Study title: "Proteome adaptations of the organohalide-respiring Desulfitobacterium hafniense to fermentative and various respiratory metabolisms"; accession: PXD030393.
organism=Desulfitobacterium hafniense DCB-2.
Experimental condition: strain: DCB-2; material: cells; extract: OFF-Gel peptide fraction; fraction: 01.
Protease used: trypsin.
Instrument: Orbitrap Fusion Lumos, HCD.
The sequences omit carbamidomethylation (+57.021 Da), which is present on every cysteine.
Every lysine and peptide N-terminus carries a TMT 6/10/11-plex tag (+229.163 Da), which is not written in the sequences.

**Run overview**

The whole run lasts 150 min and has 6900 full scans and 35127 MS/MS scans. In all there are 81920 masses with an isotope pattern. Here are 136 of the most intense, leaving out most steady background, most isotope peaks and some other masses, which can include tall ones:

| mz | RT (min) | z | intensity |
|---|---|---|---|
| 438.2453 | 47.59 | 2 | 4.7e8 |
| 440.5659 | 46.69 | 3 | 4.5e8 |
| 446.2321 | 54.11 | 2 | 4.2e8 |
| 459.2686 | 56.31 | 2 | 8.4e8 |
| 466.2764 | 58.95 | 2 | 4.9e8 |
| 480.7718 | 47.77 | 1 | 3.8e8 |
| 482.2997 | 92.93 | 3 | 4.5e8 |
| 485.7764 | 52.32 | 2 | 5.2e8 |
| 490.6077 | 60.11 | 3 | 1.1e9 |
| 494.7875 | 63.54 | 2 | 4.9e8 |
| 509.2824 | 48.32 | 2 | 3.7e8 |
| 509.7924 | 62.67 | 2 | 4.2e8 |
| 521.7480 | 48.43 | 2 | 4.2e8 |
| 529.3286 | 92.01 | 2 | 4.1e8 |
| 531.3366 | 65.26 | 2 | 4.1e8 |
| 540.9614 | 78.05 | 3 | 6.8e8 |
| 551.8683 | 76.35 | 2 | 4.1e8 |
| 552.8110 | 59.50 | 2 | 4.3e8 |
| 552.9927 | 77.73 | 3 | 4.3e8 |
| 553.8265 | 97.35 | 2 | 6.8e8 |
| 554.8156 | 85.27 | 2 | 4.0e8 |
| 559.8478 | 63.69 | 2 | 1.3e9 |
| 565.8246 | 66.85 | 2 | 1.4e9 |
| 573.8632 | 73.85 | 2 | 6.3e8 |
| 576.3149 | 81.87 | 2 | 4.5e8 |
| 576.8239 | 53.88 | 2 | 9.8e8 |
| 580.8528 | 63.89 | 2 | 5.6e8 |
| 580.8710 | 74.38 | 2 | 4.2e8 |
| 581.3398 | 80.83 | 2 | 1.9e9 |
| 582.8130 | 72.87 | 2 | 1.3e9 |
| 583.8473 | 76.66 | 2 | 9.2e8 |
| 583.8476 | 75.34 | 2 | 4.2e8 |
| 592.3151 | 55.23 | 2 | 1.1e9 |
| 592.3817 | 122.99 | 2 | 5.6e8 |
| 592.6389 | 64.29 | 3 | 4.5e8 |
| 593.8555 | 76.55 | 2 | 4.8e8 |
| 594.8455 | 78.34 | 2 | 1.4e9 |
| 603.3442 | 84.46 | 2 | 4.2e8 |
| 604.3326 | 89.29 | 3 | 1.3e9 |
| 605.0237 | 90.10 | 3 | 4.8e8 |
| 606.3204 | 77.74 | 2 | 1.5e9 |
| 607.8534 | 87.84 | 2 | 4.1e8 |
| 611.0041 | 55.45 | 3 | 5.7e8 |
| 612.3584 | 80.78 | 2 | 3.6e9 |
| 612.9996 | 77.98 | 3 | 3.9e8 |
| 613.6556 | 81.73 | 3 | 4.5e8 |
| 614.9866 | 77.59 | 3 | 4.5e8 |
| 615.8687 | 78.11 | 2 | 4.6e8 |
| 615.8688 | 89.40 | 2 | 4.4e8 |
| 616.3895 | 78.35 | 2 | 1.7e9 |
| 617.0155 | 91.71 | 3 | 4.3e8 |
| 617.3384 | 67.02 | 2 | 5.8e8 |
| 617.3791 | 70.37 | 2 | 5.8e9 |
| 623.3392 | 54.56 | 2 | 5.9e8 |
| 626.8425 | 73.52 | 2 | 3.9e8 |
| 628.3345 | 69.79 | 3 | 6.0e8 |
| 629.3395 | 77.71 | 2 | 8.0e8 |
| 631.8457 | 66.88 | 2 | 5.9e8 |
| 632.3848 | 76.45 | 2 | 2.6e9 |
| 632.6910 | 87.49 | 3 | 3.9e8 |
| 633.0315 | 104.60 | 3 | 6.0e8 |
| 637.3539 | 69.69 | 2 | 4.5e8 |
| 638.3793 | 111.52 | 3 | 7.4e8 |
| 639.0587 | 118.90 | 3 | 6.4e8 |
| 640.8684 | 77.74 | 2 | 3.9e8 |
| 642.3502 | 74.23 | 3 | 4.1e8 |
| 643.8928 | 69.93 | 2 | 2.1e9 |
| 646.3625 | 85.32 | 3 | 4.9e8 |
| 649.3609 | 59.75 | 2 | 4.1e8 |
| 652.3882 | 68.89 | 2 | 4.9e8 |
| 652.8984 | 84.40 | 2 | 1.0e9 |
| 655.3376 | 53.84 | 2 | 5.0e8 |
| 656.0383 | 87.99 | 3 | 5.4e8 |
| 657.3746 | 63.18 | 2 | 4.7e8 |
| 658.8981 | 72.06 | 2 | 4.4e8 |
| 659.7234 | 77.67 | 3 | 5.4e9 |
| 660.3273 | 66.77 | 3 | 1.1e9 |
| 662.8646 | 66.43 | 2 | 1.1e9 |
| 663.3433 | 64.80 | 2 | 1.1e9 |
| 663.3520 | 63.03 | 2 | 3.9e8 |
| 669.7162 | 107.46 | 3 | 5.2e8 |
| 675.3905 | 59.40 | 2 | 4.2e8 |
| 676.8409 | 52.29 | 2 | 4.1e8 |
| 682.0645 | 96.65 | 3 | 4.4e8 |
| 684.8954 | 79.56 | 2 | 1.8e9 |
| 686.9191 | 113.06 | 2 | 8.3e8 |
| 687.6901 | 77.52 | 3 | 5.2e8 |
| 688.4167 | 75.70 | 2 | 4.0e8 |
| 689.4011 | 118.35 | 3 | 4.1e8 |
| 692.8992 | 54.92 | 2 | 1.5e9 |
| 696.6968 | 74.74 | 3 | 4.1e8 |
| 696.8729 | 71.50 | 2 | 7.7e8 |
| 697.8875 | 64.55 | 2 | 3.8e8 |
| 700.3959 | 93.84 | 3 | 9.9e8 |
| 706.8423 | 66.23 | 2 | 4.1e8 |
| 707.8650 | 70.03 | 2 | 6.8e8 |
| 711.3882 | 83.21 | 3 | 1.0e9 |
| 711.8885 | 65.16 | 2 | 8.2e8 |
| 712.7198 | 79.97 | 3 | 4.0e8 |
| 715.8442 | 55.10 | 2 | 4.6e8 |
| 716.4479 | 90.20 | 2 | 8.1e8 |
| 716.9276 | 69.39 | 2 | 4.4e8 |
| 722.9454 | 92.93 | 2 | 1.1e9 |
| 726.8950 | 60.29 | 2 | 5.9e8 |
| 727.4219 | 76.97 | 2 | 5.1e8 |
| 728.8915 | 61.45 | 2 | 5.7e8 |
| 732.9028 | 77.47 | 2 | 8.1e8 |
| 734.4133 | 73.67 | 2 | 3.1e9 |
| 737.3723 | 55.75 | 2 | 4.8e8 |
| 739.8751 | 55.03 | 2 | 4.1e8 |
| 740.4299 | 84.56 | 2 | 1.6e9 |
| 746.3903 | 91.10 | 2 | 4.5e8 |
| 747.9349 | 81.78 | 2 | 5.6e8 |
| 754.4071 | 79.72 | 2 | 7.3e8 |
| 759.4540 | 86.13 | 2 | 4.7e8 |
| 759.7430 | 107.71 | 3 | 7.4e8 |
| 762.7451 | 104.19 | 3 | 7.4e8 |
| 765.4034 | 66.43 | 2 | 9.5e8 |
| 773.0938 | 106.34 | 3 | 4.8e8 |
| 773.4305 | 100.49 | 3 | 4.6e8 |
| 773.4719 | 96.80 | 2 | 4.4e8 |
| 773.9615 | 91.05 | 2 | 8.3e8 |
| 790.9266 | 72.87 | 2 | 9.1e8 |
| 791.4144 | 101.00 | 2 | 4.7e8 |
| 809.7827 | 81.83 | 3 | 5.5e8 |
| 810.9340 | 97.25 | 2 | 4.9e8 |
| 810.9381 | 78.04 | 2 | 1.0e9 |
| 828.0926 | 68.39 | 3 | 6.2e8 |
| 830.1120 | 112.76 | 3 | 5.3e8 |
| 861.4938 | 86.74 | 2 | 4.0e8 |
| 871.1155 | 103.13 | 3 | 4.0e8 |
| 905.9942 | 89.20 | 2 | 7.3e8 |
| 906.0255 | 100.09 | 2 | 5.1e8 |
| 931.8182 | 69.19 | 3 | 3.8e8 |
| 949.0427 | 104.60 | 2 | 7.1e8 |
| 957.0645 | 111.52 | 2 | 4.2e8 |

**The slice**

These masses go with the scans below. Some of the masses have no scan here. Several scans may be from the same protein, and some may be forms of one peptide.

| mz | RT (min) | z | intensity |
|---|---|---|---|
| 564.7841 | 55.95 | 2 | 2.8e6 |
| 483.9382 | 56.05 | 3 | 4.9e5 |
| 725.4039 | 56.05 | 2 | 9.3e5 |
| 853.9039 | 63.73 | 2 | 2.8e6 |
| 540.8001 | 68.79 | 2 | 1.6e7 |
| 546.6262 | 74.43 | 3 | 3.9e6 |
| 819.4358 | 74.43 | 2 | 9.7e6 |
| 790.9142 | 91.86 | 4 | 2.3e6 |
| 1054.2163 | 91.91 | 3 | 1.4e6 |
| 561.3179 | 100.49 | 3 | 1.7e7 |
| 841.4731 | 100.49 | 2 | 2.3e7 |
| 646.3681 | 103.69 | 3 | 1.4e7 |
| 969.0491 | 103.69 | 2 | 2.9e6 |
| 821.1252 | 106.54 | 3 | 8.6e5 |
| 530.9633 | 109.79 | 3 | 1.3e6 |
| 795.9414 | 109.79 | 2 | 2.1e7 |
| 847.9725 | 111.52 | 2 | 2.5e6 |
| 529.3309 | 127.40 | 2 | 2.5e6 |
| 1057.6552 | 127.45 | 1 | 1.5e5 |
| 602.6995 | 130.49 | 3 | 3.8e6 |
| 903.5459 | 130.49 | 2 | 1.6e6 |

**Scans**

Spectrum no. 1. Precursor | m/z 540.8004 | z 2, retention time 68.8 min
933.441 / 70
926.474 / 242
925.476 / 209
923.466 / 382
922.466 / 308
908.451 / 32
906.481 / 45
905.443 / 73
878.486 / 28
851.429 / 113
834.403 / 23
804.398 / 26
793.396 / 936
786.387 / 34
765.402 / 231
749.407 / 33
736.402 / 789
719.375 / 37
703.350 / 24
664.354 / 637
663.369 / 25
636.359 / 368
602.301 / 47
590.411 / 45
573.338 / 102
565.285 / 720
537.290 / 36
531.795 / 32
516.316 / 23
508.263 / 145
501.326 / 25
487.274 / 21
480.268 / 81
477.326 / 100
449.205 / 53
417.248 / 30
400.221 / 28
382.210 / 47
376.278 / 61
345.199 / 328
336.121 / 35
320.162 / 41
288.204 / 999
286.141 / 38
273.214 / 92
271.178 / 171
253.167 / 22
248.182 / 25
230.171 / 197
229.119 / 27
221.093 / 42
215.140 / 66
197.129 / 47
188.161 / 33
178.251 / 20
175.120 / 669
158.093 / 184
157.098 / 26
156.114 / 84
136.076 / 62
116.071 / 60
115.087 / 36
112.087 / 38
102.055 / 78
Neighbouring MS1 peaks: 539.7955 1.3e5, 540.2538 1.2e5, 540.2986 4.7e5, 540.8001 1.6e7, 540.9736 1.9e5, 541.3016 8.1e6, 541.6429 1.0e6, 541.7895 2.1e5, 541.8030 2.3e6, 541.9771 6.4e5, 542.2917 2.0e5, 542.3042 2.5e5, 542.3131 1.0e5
Annotated peaks: 175.120 is y1 | 288.204 is y2 | 417.248 is y3 | 516.316 is y4 | 573.338 is y5 | 736.402 is y6 | 345.199 is b1 | 508.263 is b2 | 565.285 is b3 | 664.354 is b4 | 793.396 is b5 | 906.481 is b6 | 158.093 is y1-NH3 | 271.178 is y2-NH3 | 400.221 is y3-NH3 | 719.375 is y6-NH3 | 480.268 is a2 | 537.290 is a3 | 636.359 is a4 | 765.402 is a5 | 878.486 is a6 | 531.795 is precursor-H2O++ | 157.098 is int(GV) | 221.093 is int(YG) | 229.119 is int(VE) | 286.141 is int(GVE) | 320.162 is int(YGV) | 449.205 is int(YGVE) | 102.055 is imm E | 112.087 is imm R-NH3 | 136.076 is imm Y | 230.171 is cleaved tag
Leading candidate: DYGVEIR - 0.99
From: Gamma-glutamyl phosphate reductase (proA, B8FUB6)

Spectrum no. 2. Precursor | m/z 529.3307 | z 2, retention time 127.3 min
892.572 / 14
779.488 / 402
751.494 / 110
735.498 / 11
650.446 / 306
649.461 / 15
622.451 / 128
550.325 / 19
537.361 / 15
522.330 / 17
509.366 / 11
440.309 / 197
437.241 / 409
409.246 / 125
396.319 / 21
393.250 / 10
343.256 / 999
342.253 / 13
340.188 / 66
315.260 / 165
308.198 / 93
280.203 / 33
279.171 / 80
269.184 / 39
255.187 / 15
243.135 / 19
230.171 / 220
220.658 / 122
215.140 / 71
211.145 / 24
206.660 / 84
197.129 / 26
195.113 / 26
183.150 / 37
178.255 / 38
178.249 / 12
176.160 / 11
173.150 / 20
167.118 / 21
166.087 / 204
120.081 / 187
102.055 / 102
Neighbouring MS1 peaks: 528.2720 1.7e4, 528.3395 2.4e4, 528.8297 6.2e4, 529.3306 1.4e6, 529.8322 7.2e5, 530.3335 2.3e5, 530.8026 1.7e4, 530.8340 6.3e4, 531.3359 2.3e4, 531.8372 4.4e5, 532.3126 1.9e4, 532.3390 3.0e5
Annotated peaks: 166.087 is y1 | 279.171 is y2 | 343.256 is b1 | 440.309 is b2 | 537.361 is b3 | 650.446 is b4 | 779.488 is b5 | 892.572 is b6 | 315.260 is a1 | 509.366 is a3 | 622.451 is a4 | 751.494 is a5 | 167.118 is int(PP-CO) | 183.150 is int(PI-CO) | 195.113 is int(PP) | 211.145 is int(PI) | 215.140 is int(IE-CO) | 243.135 is int(IE) | 308.198 is int(PPI) | 340.188 is int(PIE) | 437.241 is int(PPIE) | 550.325 is int(PPIEL) | 102.055 is imm E | 120.081 is imm F | 230.171 is cleaved tag
Leading candidate: LPPIELF - 0.99
From: Hydantoinase/oxoprolinase (Dhaf_2734, B8FWE8)

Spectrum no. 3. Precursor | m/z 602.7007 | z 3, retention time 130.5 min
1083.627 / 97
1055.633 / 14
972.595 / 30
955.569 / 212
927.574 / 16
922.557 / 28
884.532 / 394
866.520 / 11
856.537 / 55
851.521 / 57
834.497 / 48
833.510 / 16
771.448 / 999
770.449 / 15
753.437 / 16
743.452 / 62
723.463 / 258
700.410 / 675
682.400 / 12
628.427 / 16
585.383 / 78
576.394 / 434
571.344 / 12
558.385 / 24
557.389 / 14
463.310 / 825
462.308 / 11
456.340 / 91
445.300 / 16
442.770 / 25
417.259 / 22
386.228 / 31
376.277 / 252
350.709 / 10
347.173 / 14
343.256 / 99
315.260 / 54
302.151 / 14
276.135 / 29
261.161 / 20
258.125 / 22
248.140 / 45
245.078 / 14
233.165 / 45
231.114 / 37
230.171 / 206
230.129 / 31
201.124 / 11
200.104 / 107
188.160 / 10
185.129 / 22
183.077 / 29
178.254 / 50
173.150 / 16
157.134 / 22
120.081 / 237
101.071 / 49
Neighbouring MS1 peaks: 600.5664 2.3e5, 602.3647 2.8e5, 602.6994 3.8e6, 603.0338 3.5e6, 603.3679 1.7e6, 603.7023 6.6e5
Annotated peaks: 376.277 is y1 | 463.310 is y2 | 576.394 is y3 | 723.463 is y4 | 851.521 is y5 | 922.557 is y6 | 343.256 is b1 | 456.340 is b2 | 585.383 is b3 | 700.410 is b4 | 771.448 is b5 | 884.532 is b6 | 955.569 is b7 | 1083.627 is b8 | 445.300 is y2-H2O | 558.385 is y3-H2O | 833.510 is y5-H2O | 834.497 is y5-NH3 | 417.259 is y5-H2O++ | 682.400 is b4-H2O | 753.437 is b5-H2O | 866.520 is b6-H2O | 315.260 is a1 | 557.389 is a3 | 743.452 is a5 | 856.537 is a6 | 927.574 is a7 | 1055.633 is a8 | 157.134 is int(AL-CO) | 185.129 is int(AL) | 200.104 is int(AQ) | 201.124 is int(LS) | 233.165 is int(FL-CO) | 245.078 is int(ED) | 248.140 is int(QF-CO) | 261.161 is int(FL) | 276.135 is int(QF) | 347.173 is int(AQF) | 101.071 is imm Q | 120.081 is imm F | 230.171 is cleaved tag
Leading candidate: ILEDALAQFLSK - 0.99
From: Hydantoinase/oxoprolinase (Dhaf_2734, B8FWE8)

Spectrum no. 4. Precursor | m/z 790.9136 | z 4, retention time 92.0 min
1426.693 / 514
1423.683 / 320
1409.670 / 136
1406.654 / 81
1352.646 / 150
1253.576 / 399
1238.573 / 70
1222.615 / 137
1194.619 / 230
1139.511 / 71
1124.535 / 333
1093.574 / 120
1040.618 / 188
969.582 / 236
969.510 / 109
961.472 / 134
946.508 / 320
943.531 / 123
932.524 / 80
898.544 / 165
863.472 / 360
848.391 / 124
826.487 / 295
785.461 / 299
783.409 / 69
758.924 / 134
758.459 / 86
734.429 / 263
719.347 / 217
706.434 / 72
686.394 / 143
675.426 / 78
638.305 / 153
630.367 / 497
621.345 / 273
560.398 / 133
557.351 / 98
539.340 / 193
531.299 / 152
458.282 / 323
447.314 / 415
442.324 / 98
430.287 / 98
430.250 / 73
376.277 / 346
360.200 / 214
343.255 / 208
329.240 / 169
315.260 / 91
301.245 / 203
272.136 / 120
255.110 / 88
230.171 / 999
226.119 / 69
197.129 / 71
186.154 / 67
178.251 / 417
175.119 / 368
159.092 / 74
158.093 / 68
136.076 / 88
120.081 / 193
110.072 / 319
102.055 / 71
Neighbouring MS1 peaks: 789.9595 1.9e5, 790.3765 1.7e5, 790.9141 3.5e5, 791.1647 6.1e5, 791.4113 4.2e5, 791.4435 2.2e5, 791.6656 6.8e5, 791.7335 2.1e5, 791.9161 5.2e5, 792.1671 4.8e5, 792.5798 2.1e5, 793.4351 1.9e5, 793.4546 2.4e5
Annotated peaks: 376.277 is y1 | 447.314 is y2 | 560.398 is y3 | 675.426 is y4 | 932.524 is y7 | 430.250 is b2 | 531.299 is b3 | 630.367 is b4 | 826.487 is b6 | 430.287 is y2-NH3 | 102.055 is imm E | 110.072 is imm H | 136.076 is imm Y | 230.171 is cleaved tag
Leading candidate: EATVPVIETGTGVCHAYVDGEADLAK - 0.90
From: Gamma-glutamyl phosphate reductase (proA, B8FUB6)
Probable second peptide in the scan: LVDEVIAAHPQSVEDYK (3+), giving 442.324 is b2 | 539.340 is y2 | 557.351 is b3 | 686.394 is b4 | 783.409 is y4 | 785.461 is b5 | 898.544 is b6 | 969.510 is y6 | 969.582 is b7 | 1040.618 is b8 | 1194.619 is y8

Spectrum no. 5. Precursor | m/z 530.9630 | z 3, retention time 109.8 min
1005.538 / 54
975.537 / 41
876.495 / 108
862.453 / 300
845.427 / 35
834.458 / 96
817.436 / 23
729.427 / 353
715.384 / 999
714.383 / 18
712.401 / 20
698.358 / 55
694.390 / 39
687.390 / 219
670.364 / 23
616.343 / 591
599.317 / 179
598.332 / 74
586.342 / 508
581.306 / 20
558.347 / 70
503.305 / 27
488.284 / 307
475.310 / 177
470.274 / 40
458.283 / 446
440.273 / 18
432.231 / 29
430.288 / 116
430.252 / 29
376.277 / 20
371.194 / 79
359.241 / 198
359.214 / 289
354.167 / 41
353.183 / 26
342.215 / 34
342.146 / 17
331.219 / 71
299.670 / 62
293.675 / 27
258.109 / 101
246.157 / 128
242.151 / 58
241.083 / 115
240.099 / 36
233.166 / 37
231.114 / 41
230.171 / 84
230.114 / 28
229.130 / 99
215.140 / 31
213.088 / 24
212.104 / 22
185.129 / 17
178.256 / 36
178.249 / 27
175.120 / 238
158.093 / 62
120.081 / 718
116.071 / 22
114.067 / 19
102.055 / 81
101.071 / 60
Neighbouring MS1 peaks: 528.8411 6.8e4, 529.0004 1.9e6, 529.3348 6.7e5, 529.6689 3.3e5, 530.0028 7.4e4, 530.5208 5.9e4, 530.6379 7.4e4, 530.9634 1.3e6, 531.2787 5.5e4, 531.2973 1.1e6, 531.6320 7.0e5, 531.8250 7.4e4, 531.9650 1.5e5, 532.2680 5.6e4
Annotated peaks: 175.120 is y1 | 246.157 is y2 | 359.241 is y3 | 488.284 is y4 | 616.343 is y5 | 729.427 is y6 | 876.495 is y7 | 1005.538 is y8 | 359.214 is b1 | 458.283 is b2 | 586.342 is b3 | 715.384 is b4 | 862.453 is b5 | 975.537 is b6 | 158.093 is y1-NH3 | 229.130 is y2-NH3 | 342.215 is y3-NH3 | 470.274 is y4-H2O | 598.332 is y5-H2O | 599.317 is y5-NH3 | 299.670 is y5-H2O++ | 712.401 is y6-NH3 | 440.273 is b2-H2O | 698.358 is b4-NH3 | 845.427 is b5-NH3 | 331.219 is a1 | 430.288 is a2 | 558.347 is a3 | 687.390 is a4 | 834.458 is a5 | 185.129 is int(IA) | 230.114 is int(QE-CO) | 240.099 is int(QE-H2O) | 242.151 is int(LQ) | 258.109 is int(QE) | 353.183 is int(LQE-H2O) | 371.194 is int(LQE) | 101.071 is imm Q | 102.055 is imm E | 120.081 is imm F | 230.171 is cleaved tag
Leading candidate: EVQEFLQEIAR - 0.99
From: Hydantoinase/oxoprolinase (Dhaf_2734, B8FWE8)

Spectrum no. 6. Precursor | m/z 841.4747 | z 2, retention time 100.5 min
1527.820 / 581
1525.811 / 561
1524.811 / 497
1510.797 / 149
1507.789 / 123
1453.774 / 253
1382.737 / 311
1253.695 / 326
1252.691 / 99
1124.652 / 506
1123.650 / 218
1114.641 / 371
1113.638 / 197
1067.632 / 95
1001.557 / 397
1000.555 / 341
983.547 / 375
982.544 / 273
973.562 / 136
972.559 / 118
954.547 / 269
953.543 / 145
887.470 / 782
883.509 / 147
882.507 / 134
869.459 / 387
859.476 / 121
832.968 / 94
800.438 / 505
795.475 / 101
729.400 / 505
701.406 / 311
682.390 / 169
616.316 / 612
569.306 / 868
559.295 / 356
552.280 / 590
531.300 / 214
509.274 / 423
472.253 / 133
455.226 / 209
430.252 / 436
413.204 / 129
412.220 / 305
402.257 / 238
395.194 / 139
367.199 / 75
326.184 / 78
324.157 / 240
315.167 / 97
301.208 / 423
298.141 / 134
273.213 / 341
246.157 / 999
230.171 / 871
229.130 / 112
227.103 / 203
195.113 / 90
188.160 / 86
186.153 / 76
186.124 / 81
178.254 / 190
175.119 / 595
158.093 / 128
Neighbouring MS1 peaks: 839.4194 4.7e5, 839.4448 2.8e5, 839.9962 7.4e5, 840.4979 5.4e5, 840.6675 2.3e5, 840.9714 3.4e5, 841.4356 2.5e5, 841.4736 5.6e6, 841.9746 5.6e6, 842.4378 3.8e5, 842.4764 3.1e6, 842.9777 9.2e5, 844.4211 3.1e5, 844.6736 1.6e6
Annotated peaks: 175.119 is y1 | 246.157 is y2 | 472.253 is y4 | 569.306 is y5 | 682.390 is y6 | 795.475 is y7 | 882.507 is y8 | 953.543 is y9 | 1123.650 is y11 | 1252.691 is y12 | 301.208 is b1 | 430.252 is b2 | 559.295 is b3 | 616.316 is b4 | 729.400 is b5 | 800.438 is b6 | 887.470 is b7 | 1000.555 is b8 | 1113.638 is b9 | 158.093 is y1-NH3 | 229.130 is y2-NH3 | 455.226 is y4-NH3 | 552.280 is y5-NH3 | 869.459 is b7-H2O | 982.544 is b8-H2O | 273.213 is a1 | 402.257 is a2 | 531.300 is a3 | 701.406 is a5 | 859.476 is a7 | 972.559 is a8 | 195.113 is int(PP) | 227.103 is int(PE) | 298.141 is int(PEA) | 324.157 is int(PPE) | 395.194 is int(PPEA) | 230.171 is cleaved tag | 883.509 is y8 iso1 | 973.562 is a8 iso1 | 1001.557 is b8 iso1
Leading candidate: AEEGLASLLPPEAR - 0.99
From: Hydantoinase/oxoprolinase (Dhaf_2734, B8FWE8)

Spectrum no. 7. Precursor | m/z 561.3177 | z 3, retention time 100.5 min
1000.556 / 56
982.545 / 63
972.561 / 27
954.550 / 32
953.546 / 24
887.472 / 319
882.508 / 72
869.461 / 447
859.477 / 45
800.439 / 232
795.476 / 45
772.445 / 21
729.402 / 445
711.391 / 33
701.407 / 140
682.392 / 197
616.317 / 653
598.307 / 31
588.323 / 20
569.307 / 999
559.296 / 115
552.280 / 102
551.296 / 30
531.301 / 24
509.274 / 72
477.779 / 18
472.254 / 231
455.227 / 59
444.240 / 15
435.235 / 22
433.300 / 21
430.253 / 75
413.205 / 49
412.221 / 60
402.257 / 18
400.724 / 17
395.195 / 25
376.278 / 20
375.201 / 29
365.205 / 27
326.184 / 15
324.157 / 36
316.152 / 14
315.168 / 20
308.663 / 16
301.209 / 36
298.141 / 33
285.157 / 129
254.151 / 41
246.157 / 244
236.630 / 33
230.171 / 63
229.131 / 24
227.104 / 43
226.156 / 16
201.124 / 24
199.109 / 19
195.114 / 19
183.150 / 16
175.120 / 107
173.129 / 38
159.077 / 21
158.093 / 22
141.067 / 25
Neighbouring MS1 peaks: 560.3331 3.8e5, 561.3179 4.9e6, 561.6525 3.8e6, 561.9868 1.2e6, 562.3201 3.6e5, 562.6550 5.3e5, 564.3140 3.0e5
Same neutral mass as scan 6, at another charge and at about the same time. The peaks in common include scan 6's y1, y2, y4, y5, y6, y7, y8 and y9.
Annotated peaks: 175.120 is y1 | 246.157 is y2 | 375.201 is y3 | 472.254 is y4 | 236.630 is y4++ | 569.307 is y5 | 285.157 is y5++ | 682.392 is y6 | 795.476 is y7 | 882.508 is y8 | 953.546 is y9 | 301.209 is b1 | 430.253 is b2 | 559.296 is b3 | 616.317 is b4 | 729.402 is b5 | 800.439 is b6 | 887.472 is b7 | 1000.556 is b8 | 158.093 is y1-NH3 | 229.131 is y2-NH3 | 455.227 is y4-NH3 | 551.296 is y5-H2O | 552.280 is y5-NH3 | 598.307 is b4-H2O | 711.391 is b5-H2O | 869.461 is b7-H2O | 982.545 is b8-H2O | 402.257 is a2 | 531.301 is a3 | 588.323 is a4 | 701.407 is a5 | 772.445 is a6 | 859.477 is a7 | 972.561 is a8 | 141.067 is int(AS-H2O) | 159.077 is int(AS) | 173.129 is int(SL-CO) | 195.114 is int(PP) | 199.109 is int(PE-CO) | 201.124 is int(SL) | 227.104 is int(PE) | 298.141 is int(PEA) | 324.157 is int(PPE) | 395.195 is int(PPEA) | 230.171 is cleaved tag
Leading candidate: AEEGLASLLPPEAR - 0.99
From: Hydantoinase/oxoprolinase (Dhaf_2734, B8FWE8)

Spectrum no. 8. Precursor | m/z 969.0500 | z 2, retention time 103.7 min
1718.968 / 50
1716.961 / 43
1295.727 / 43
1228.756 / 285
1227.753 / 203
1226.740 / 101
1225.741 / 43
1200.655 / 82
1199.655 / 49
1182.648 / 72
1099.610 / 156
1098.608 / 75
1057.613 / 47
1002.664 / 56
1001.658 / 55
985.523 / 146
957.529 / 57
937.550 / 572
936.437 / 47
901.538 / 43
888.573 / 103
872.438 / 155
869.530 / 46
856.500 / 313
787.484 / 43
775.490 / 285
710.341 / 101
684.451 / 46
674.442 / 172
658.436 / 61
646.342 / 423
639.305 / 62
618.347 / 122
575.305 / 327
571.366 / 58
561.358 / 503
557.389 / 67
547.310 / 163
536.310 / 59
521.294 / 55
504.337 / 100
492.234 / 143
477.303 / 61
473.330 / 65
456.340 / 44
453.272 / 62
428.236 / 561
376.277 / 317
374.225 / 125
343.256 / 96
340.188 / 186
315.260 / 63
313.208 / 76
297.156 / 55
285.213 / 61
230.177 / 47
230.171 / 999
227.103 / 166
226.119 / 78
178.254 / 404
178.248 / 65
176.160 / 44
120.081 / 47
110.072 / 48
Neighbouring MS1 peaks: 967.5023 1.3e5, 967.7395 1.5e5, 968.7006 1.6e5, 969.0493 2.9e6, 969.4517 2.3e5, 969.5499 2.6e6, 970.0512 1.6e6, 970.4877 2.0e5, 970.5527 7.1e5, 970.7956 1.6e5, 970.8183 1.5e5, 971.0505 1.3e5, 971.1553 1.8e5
Annotated peaks: 376.277 is y1 | 504.337 is y2 | 561.358 is y3 | 674.442 is y4 | 775.490 is y5 | 888.573 is y6 | 1001.658 is y7 | 1227.753 is y9 | 492.234 is b2 | 639.305 is b3 | 710.341 is b4 | 936.437 is b6 | 428.236 is b2-CH4SO | 575.305 is b3-CH4SO | 646.342 is b4-CH4SO | 872.438 is b6-CH4SO | 985.523 is b7-CH4SO | 1098.608 is b8-CH4SO | 1199.655 is b9-CH4SO | 340.188 is int(PEL) | 453.272 is int(PELI) | 120.081 is imm F | 230.171 is cleaved tag | 1002.664 is y7 iso1 | 1228.756 is y9 iso1
Leading candidate: M(+15.99)DFAPELITIGQK - 0.99
From: Gamma-glutamyl phosphate reductase (proA, B8FUB6)

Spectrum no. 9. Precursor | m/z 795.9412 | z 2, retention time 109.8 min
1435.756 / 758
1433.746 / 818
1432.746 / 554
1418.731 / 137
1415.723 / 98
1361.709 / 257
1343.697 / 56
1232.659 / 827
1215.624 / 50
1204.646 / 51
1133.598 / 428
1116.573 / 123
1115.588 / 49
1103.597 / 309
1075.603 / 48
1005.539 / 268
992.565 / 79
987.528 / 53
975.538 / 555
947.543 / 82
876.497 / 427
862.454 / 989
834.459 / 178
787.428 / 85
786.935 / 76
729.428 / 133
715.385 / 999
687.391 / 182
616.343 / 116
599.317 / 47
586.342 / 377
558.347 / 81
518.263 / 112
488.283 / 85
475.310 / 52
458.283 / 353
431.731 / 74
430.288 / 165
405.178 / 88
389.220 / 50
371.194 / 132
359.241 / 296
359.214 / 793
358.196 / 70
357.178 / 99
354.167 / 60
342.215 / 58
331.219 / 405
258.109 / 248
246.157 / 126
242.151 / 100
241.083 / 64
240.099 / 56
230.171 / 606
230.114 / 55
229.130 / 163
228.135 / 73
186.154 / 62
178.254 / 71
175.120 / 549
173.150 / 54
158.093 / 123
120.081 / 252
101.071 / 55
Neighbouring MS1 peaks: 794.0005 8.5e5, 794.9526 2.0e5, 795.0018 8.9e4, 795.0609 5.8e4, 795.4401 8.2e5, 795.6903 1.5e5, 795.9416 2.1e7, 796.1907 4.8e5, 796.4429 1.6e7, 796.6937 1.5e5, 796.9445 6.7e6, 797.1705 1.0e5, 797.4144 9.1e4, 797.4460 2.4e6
Same neutral mass as scan 5, in a different charge state and at about the same time. Recurring here: scan 5's y1, y2, y3, y4, y5, y6, y7 and y8.
Annotated peaks: 175.120 is y1 | 246.157 is y2 | 359.241 is y3 | 488.283 is y4 | 616.343 is y5 | 729.428 is y6 | 876.497 is y7 | 1005.539 is y8 | 1133.598 is y9 | 359.214 is b1 | 458.283 is b2 | 586.342 is b3 | 715.385 is b4 | 862.454 is b5 | 975.538 is b6 | 1103.597 is b7 | 158.093 is y1-NH3 | 229.130 is y2-NH3 | 342.215 is y3-NH3 | 599.317 is y5-NH3 | 987.528 is y8-H2O | 1115.588 is y9-H2O | 1116.573 is y9-NH3 | 1215.624 is b8-NH3 | 331.219 is a1 | 430.288 is a2 | 558.347 is a3 | 687.391 is a4 | 834.459 is a5 | 947.543 is a6 | 1075.603 is a7 | 786.935 is precursor-H2O++ | 787.428 is precursor-NH3++ | 228.135 is int(VQ) | 230.114 is int(QE-CO) | 240.099 is int(QE-H2O) | 242.151 is int(LQ) | 258.109 is int(QE) | 357.178 is int(VQE) | 371.194 is int(LQE) | 389.220 is int(FLQ) | 405.178 is int(QEF) | 518.263 is int(QEFL) | 101.071 is imm Q | 120.081 is imm F | 230.171 is cleaved tag
Leading candidate: EVQEFLQEIAR - 0.99
From: Hydantoinase/oxoprolinase (Dhaf_2734, B8FWE8)

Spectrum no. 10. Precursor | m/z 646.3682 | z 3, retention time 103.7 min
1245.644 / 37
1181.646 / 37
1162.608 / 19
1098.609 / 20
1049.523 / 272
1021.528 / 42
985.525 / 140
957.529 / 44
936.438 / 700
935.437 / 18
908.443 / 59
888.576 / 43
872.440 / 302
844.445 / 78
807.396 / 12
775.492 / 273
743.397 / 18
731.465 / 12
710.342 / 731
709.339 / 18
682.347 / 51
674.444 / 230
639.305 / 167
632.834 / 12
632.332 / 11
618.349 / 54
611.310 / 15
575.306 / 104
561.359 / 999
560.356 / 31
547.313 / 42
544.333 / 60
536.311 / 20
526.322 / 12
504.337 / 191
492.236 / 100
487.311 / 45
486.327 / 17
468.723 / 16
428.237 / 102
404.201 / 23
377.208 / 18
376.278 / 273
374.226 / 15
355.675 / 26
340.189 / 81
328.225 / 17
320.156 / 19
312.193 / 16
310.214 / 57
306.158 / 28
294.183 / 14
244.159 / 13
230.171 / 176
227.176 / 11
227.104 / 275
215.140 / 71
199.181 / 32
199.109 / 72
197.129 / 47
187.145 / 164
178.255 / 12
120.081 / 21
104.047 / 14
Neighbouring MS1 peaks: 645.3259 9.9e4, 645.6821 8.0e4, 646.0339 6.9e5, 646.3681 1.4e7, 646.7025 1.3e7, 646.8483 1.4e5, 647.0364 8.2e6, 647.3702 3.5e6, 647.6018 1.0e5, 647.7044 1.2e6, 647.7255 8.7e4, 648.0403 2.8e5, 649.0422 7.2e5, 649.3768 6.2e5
The same neutral mass as scan 8, in a different charge state and at about the same time. Recurring here: that scan's b4, b6, y1, y2, y3, y4, y5 and y6.
Annotated peaks: 376.278 is y1 | 504.337 is y2 | 561.359 is y3 | 674.444 is y4 | 775.492 is y5 | 888.576 is y6 | 377.208 is b1 | 492.236 is b2 | 639.305 is b3 | 710.342 is b4 | 807.396 is b5 | 936.438 is b6 | 1049.523 is b7 | 1162.608 is b8 | 486.327 is y2-H2O | 487.311 is y2-NH3 | 244.159 is y2-NH3++ | 544.333 is y3-NH3 | 428.237 is b2-CH4SO | 575.306 is b3-CH4SO | 743.397 is b5-CH4SO | 872.440 is b6-CH4SO | 985.525 is b7-CH4SO | 1098.609 is b8-CH4SO | 1245.644 is b9-H2O | 611.310 is a3 | 682.347 is a4 | 908.443 is a6 | 1021.528 is a7 | 187.145 is int(IT-CO) | 197.129 is int(IT-H2O) | 199.109 is int(PE-CO) | 199.181 is int(LI-CO) | 215.140 is int(IT) | 227.104 is int(PE) | 227.176 is int(LI) | 310.214 is int(LIT-H2O) | 328.225 is int(LIT) | 340.189 is int(PEL) | 120.081 is imm F | 230.171 is cleaved tag
Leading candidate: M(+15.99)DFAPELITIGQK - 0.99
From: Gamma-glutamyl phosphate reductase (proA, B8FUB6)

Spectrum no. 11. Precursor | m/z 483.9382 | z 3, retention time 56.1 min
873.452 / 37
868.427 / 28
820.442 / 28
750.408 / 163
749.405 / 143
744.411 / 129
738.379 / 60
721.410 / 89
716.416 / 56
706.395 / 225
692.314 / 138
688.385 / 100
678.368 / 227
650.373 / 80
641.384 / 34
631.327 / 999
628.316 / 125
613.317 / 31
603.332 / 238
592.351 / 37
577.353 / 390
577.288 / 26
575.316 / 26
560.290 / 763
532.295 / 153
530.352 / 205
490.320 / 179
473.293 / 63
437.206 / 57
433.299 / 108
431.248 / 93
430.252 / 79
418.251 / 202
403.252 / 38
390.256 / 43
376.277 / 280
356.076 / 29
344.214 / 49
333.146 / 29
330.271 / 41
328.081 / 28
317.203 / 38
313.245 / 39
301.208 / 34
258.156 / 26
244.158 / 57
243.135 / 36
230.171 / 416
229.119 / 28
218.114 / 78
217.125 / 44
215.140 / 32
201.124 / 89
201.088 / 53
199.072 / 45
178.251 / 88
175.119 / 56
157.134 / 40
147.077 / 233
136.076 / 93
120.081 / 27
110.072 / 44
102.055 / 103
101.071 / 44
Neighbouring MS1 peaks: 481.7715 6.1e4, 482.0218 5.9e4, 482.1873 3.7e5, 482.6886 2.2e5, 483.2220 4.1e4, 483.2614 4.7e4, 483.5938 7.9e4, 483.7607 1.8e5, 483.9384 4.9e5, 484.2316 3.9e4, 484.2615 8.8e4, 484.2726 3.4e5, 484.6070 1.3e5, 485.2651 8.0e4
Annotated peaks: 376.277 is y1 | 490.320 is y2 | 577.353 is y3 | 706.395 is y4 | 344.214 is b2 | 431.248 is b3 | 560.290 is b4 | 631.327 is b5 | 744.411 is b6 | 873.452 is b7 | 473.293 is y2-NH3 | 688.385 is y4-H2O | 613.317 is b5-H2O | 403.252 is a3 | 532.295 is a4 | 603.332 is a5 | 716.416 is a6 | 201.088 is int(EA) | 215.140 is int(IE-CO) | 243.135 is int(IE) | 102.055 is imm E | 230.171 is cleaved tag
Leading candidate: GGSEAIESNK - 0.99
From: Gamma-glutamyl phosphate reductase (proA, B8FUB6)

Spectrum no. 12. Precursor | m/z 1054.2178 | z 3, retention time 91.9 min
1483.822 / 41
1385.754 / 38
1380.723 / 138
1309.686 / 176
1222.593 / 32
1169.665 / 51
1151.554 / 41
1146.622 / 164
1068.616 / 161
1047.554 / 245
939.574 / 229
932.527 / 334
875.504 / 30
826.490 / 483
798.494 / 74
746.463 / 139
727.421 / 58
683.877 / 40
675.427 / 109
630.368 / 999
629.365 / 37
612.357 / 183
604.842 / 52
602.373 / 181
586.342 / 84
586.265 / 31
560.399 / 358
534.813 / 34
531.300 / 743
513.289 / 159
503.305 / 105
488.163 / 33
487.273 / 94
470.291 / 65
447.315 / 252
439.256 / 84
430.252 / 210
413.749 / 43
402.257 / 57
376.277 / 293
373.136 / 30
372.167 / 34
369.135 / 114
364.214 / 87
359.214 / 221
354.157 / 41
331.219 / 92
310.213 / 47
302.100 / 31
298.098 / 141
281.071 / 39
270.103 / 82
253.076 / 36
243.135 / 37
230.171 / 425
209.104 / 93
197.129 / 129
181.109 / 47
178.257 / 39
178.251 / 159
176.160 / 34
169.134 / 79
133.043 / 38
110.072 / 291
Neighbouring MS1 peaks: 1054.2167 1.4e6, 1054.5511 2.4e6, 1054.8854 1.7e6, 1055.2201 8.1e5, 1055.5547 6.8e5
The same neutral mass as scan 4, at another charge and at about the same time. Recurring here: that scan's b3, b4, b6, y1, y2, y3, y4 and y7.
Annotated peaks: 376.277 is y1 | 447.315 is y2 | 560.399 is y3 | 675.427 is y4 | 746.463 is y5 | 875.504 is y6 | 932.527 is y7 | 1047.554 is y8 | 1146.622 is y9 | 1309.686 is y10 | 1380.723 is y11 | 359.214 is b1 | 430.252 is b2 | 531.300 is b3 | 630.368 is b4 | 727.421 is b5 | 826.490 is b6 | 939.574 is b7 | 1068.616 is b8 | 1169.665 is b9 | 1483.822 is b13 | 513.289 is b3-H2O | 612.357 is b4-H2O | 331.219 is a1 | 402.257 is a2 | 503.305 is a3 | 602.373 is a4 | 798.494 is a6 | 169.134 is int(VP-CO) | 181.109 is int(HA-CO) | 197.129 is int(VP) | 209.104 is int(HA) | 243.135 is int(IE) | 270.103 is int(CH-CO) | 298.098 is int(CH) | 302.100 is int(DGE) | 310.213 is int(PVI) | 369.135 is int(CHA) | 372.167 is int(HAY) | 373.136 is int(DGEA) | 439.256 is int(PVIE) | 110.072 is imm H | 133.043 is imm C(cam) | 230.171 is cleaved tag
Leading candidate: EATVPVIETGTGVCHAYVDGEADLAK - 0.99
From: Gamma-glutamyl phosphate reductase (proA, B8FUB6)

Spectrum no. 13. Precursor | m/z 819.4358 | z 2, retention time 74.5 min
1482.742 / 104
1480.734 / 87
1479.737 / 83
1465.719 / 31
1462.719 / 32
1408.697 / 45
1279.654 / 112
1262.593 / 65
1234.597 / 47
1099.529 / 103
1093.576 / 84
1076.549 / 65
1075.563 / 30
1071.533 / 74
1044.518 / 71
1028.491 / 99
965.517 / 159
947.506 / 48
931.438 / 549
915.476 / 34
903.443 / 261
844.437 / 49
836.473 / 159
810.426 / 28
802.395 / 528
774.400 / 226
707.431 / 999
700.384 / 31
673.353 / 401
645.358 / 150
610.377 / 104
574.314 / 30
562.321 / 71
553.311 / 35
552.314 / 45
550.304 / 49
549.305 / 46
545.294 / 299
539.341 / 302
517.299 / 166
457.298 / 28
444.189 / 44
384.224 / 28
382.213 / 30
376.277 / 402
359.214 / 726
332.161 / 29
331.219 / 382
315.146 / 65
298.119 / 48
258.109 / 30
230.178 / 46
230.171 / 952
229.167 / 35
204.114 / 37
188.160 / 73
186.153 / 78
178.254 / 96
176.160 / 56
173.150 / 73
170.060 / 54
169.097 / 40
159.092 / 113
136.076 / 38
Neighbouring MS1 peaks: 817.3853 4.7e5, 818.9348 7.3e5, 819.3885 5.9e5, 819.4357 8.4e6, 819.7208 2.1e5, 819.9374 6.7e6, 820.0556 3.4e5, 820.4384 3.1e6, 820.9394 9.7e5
Annotated peaks: 376.277 is y1 | 539.341 is y2 | 610.377 is y3 | 707.431 is y4 | 836.473 is y5 | 965.517 is y6 | 1093.576 is y7 | 1279.654 is y8 | 359.214 is b1 | 545.294 is b2 | 673.353 is b3 | 802.395 is b4 | 931.438 is b5 | 1028.491 is b6 | 1099.529 is b7 | 1262.593 is b8 | 947.506 is y6-H2O | 1075.563 is y7-H2O | 1076.549 is y7-NH3 | 331.219 is a1 | 517.299 is a2 | 645.358 is a3 | 774.400 is a4 | 903.443 is a5 | 1071.533 is a7 | 1234.597 is a8 | 810.426 is precursor-H2O++ | 169.097 is int(PA) | 258.109 is int(QE) | 315.146 is int(WQ) | 332.161 is int(PAY) | 444.189 is int(WQE) | 136.076 is imm Y | 159.092 is imm W | 230.171 is cleaved tag
Leading candidate: EWQEEPAYK - 0.99
From: Hydantoinase/oxoprolinase (Dhaf_2734, B8FWE8)

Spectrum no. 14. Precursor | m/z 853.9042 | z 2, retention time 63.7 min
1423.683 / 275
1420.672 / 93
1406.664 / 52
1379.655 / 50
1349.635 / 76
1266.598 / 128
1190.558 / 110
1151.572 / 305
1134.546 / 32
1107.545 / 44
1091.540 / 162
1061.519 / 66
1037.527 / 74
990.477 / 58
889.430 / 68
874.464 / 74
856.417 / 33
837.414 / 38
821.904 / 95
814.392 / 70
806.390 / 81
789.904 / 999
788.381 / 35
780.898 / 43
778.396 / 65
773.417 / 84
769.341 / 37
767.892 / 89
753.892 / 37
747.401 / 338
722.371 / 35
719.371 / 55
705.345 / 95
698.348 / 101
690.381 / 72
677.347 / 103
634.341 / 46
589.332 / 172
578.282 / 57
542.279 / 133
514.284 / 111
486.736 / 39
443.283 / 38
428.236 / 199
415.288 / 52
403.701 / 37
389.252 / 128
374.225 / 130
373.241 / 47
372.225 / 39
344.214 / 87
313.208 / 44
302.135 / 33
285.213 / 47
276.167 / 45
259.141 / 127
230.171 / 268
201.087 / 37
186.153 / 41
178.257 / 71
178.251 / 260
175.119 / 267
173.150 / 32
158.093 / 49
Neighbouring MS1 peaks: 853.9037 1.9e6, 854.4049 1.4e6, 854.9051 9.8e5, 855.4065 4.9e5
Annotated peaks: 175.119 is y1 | 276.167 is y2 | 389.252 is y3 | 589.332 is y5 | 690.381 is y6 | 837.414 is y7 | 769.341 is b4 | 158.093 is y1-NH3 | 259.141 is y2-NH3 | 372.225 is y3-NH3 | 773.417 is y7-CH4SO | 874.464 is y8-CH4SO | 1037.527 is y9-CH4SO | 1151.572 is y10-CH4SO | 1266.598 is y11-CH4SO | 428.236 is b2-CH4SO | 542.279 is b3-CH4SO | 705.345 is b4-CH4SO | 806.390 is b5-CH4SO | 578.282 is a3 | 821.904 is precursor-CH4SO++ | 230.171 is cleaved tag
Leading candidate: M(+15.99)DNYTM(+15.99)TAELTR - 0.99
From: Binding-protein-dependent transport systems inner membrane component (Dhaf_1273, B8G212)

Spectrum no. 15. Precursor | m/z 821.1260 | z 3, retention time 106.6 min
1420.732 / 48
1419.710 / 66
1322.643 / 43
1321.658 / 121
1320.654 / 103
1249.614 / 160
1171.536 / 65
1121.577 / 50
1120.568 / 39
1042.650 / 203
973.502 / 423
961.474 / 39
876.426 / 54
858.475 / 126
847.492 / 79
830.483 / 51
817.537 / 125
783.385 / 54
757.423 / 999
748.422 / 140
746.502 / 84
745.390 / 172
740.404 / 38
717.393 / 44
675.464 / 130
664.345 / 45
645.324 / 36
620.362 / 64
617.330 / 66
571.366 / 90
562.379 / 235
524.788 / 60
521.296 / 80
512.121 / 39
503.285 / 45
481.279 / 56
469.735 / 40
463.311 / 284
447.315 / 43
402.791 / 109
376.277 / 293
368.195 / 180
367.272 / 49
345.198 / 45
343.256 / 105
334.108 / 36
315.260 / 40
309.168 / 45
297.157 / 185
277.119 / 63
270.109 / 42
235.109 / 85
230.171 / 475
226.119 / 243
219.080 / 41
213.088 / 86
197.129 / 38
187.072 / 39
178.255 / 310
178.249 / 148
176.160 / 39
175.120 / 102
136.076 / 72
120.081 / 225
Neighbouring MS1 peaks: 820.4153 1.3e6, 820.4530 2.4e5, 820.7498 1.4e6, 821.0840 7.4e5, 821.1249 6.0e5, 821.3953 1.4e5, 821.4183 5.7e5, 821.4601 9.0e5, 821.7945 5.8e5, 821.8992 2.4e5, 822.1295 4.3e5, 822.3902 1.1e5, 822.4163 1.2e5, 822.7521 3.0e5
Annotated peaks: 376.277 is y1 | 463.311 is y2 | 562.379 is y3 | 675.464 is y4 | 746.502 is y5 | 817.537 is y6 | 1042.650 is y8 | 571.366 is y9++ | 343.256 is b1 | 503.285 is b2 | 617.330 is b3 | 745.390 is b4 | 858.475 is b5 | 973.502 is b6 | 1120.568 is b7 | 1249.614 is b8 | 1320.654 is b9 | 1419.710 is b10 | 315.260 is a1 | 717.393 is a4 | 830.483 is a5 | 297.157 is int(PQA) | 368.195 is int(PQAA) | 481.279 is int(PQAAI) | 120.081 is imm F | 230.171 is cleaved tag | 1121.577 is b7 iso1 | 1321.658 is b9 iso1
Leading candidate: LCNQLDFEAVPQAAIVSK - 0.99
From: Hydantoinase/oxoprolinase (Dhaf_2734, B8FWE8)

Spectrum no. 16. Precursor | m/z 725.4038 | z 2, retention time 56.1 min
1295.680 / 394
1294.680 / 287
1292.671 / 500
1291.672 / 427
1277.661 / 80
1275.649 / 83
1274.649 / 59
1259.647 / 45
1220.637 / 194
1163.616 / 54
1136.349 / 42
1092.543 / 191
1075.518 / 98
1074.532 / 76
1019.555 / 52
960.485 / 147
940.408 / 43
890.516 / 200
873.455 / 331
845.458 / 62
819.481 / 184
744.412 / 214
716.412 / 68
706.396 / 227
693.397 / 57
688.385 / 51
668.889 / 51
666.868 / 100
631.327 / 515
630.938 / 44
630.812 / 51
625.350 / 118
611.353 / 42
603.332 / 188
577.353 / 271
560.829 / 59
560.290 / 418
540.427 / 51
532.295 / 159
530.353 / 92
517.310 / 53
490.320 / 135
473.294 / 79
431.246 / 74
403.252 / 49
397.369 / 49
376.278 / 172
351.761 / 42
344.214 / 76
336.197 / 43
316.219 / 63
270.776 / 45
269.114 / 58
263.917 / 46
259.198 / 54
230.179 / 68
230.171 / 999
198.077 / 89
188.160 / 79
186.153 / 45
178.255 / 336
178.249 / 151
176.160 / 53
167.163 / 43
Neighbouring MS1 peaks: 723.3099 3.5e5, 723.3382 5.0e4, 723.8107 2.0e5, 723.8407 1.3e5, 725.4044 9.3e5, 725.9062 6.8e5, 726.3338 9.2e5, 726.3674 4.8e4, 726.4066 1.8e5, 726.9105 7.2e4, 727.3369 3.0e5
Same neutral mass as scan 11, at another charge and at about the same time. Shared peaks include that scan's b4, b5, b6, b7, y1, y2, y3 and y4.
Annotated peaks: 376.278 is y1 | 490.320 is y2 | 577.353 is y3 | 706.396 is y4 | 819.481 is y5 | 890.516 is y6 | 1019.555 is y7 | 1163.616 is y9 | 344.214 is b2 | 431.246 is b3 | 560.290 is b4 | 631.327 is b5 | 744.412 is b6 | 873.455 is b7 | 960.485 is b8 | 1074.532 is b9 | 473.294 is y2-NH3 | 688.385 is y4-H2O | 259.198 is a1 | 316.219 is a2 | 403.252 is a3 | 532.295 is a4 | 603.332 is a5 | 716.412 is a6 | 845.458 is a7 | 230.171 is cleaved tag
Leading candidate: GGSEAIESNK - 0.99
From: Gamma-glutamyl phosphate reductase (proA, B8FUB6)

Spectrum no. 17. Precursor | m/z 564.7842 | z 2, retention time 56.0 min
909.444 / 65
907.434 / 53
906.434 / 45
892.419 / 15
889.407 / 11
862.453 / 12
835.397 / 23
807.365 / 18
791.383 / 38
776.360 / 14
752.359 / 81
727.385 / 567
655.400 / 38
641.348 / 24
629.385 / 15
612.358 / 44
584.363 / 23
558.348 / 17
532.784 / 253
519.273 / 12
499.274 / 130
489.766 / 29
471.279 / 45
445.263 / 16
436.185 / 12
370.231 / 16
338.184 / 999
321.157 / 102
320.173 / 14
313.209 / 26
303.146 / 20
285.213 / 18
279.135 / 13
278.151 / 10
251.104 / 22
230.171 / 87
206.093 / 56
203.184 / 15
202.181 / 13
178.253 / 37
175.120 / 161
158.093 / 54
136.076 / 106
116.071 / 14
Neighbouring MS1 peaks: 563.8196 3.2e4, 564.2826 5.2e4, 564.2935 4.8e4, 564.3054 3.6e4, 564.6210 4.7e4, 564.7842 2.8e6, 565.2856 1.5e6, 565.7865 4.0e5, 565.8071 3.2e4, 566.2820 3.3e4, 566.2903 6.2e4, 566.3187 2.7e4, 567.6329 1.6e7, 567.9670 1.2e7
Annotated peaks: 175.120 is y1 | 338.184 is y2 | 752.359 is y6 | 791.383 is b5 | 158.093 is y1-NH3 | 320.173 is y2-H2O | 321.157 is y2-NH3 | 436.185 is y3-NH3 | 370.231 is b2-CH4SO | 499.274 is b3-CH4SO | 612.358 is b4-CH4SO | 727.385 is b5-CH4SO | 532.784 is precursor-CH4SO++ | 136.076 is imm Y | 230.171 is cleaved tag
Leading candidate: M(+15.99)GEIDYR - 0.95
From: Hydantoinase/oxoprolinase (Dhaf_2734, B8FWE8)

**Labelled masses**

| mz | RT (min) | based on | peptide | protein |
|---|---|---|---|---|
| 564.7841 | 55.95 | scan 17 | M(+15.99)GEIDYR | Hydantoinase/oxoprolinase (B8FWE8) |
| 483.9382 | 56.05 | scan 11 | GGSEAIESNK | proA |
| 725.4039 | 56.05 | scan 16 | GGSEAIESNK | proA |
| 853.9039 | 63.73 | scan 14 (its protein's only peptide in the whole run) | M(+15.99)DNYTM(+15.99)TAELTR | Binding-protein-dependent transport systems inner membrane component (B8G212) (rests on one peptide) |
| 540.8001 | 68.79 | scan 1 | DYGVEIR | proA |
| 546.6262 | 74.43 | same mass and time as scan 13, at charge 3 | EWQEEPAYK | Hydantoinase/oxoprolinase (B8FWE8) |
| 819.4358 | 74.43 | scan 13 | EWQEEPAYK | Hydantoinase/oxoprolinase (B8FWE8) |
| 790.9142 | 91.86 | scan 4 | EATVPVIETGTGVCHAYVDGEADLAK | proA |
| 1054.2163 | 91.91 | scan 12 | EATVPVIETGTGVCHAYVDGEADLAK | proA |
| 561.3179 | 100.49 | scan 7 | AEEGLASLLPPEAR | Hydantoinase/oxoprolinase (B8FWE8) |
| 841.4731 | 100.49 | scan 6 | AEEGLASLLPPEAR | Hydantoinase/oxoprolinase (B8FWE8) |
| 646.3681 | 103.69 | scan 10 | M(+15.99)DFAPELITIGQK | proA |
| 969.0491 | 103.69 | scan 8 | M(+15.99)DFAPELITIGQK | proA |
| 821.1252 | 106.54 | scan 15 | LCNQLDFEAVPQAAIVSK | Hydantoinase/oxoprolinase (B8FWE8) |
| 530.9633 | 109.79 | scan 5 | EVQEFLQEIAR | Hydantoinase/oxoprolinase (B8FWE8) |
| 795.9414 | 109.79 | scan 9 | EVQEFLQEIAR | Hydantoinase/oxoprolinase (B8FWE8) |
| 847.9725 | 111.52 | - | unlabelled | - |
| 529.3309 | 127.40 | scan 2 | LPPIELF | Hydantoinase/oxoprolinase (B8FWE8) |
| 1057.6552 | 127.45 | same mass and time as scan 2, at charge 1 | LPPIELF | Hydantoinase/oxoprolinase (B8FWE8) |
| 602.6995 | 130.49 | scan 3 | ILEDALAQFLSK | Hydantoinase/oxoprolinase (B8FWE8) |
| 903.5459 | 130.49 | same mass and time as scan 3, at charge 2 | ILEDALAQFLSK | Hydantoinase/oxoprolinase (B8FWE8) |

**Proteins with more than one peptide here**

- Scans 1, 4, 8, 10, 11, 12 and 16: 4 peptides of Gamma-glutamyl phosphate reductase (proA, B8FUB6). These scans cover residues 1-13, 148-157, 216-241 and 283-289 of its 417 residues.
- Scans 2, 3, 5, 6, 7, 9, 13, 15 and 17: 7 peptides of Hydantoinase/oxoprolinase (Dhaf_2734, B8FWE8). These scans cover residues 74-80, 102-108, 123-140, 147-158, 355-368, 398-406 and 497-507 of its 559 residues.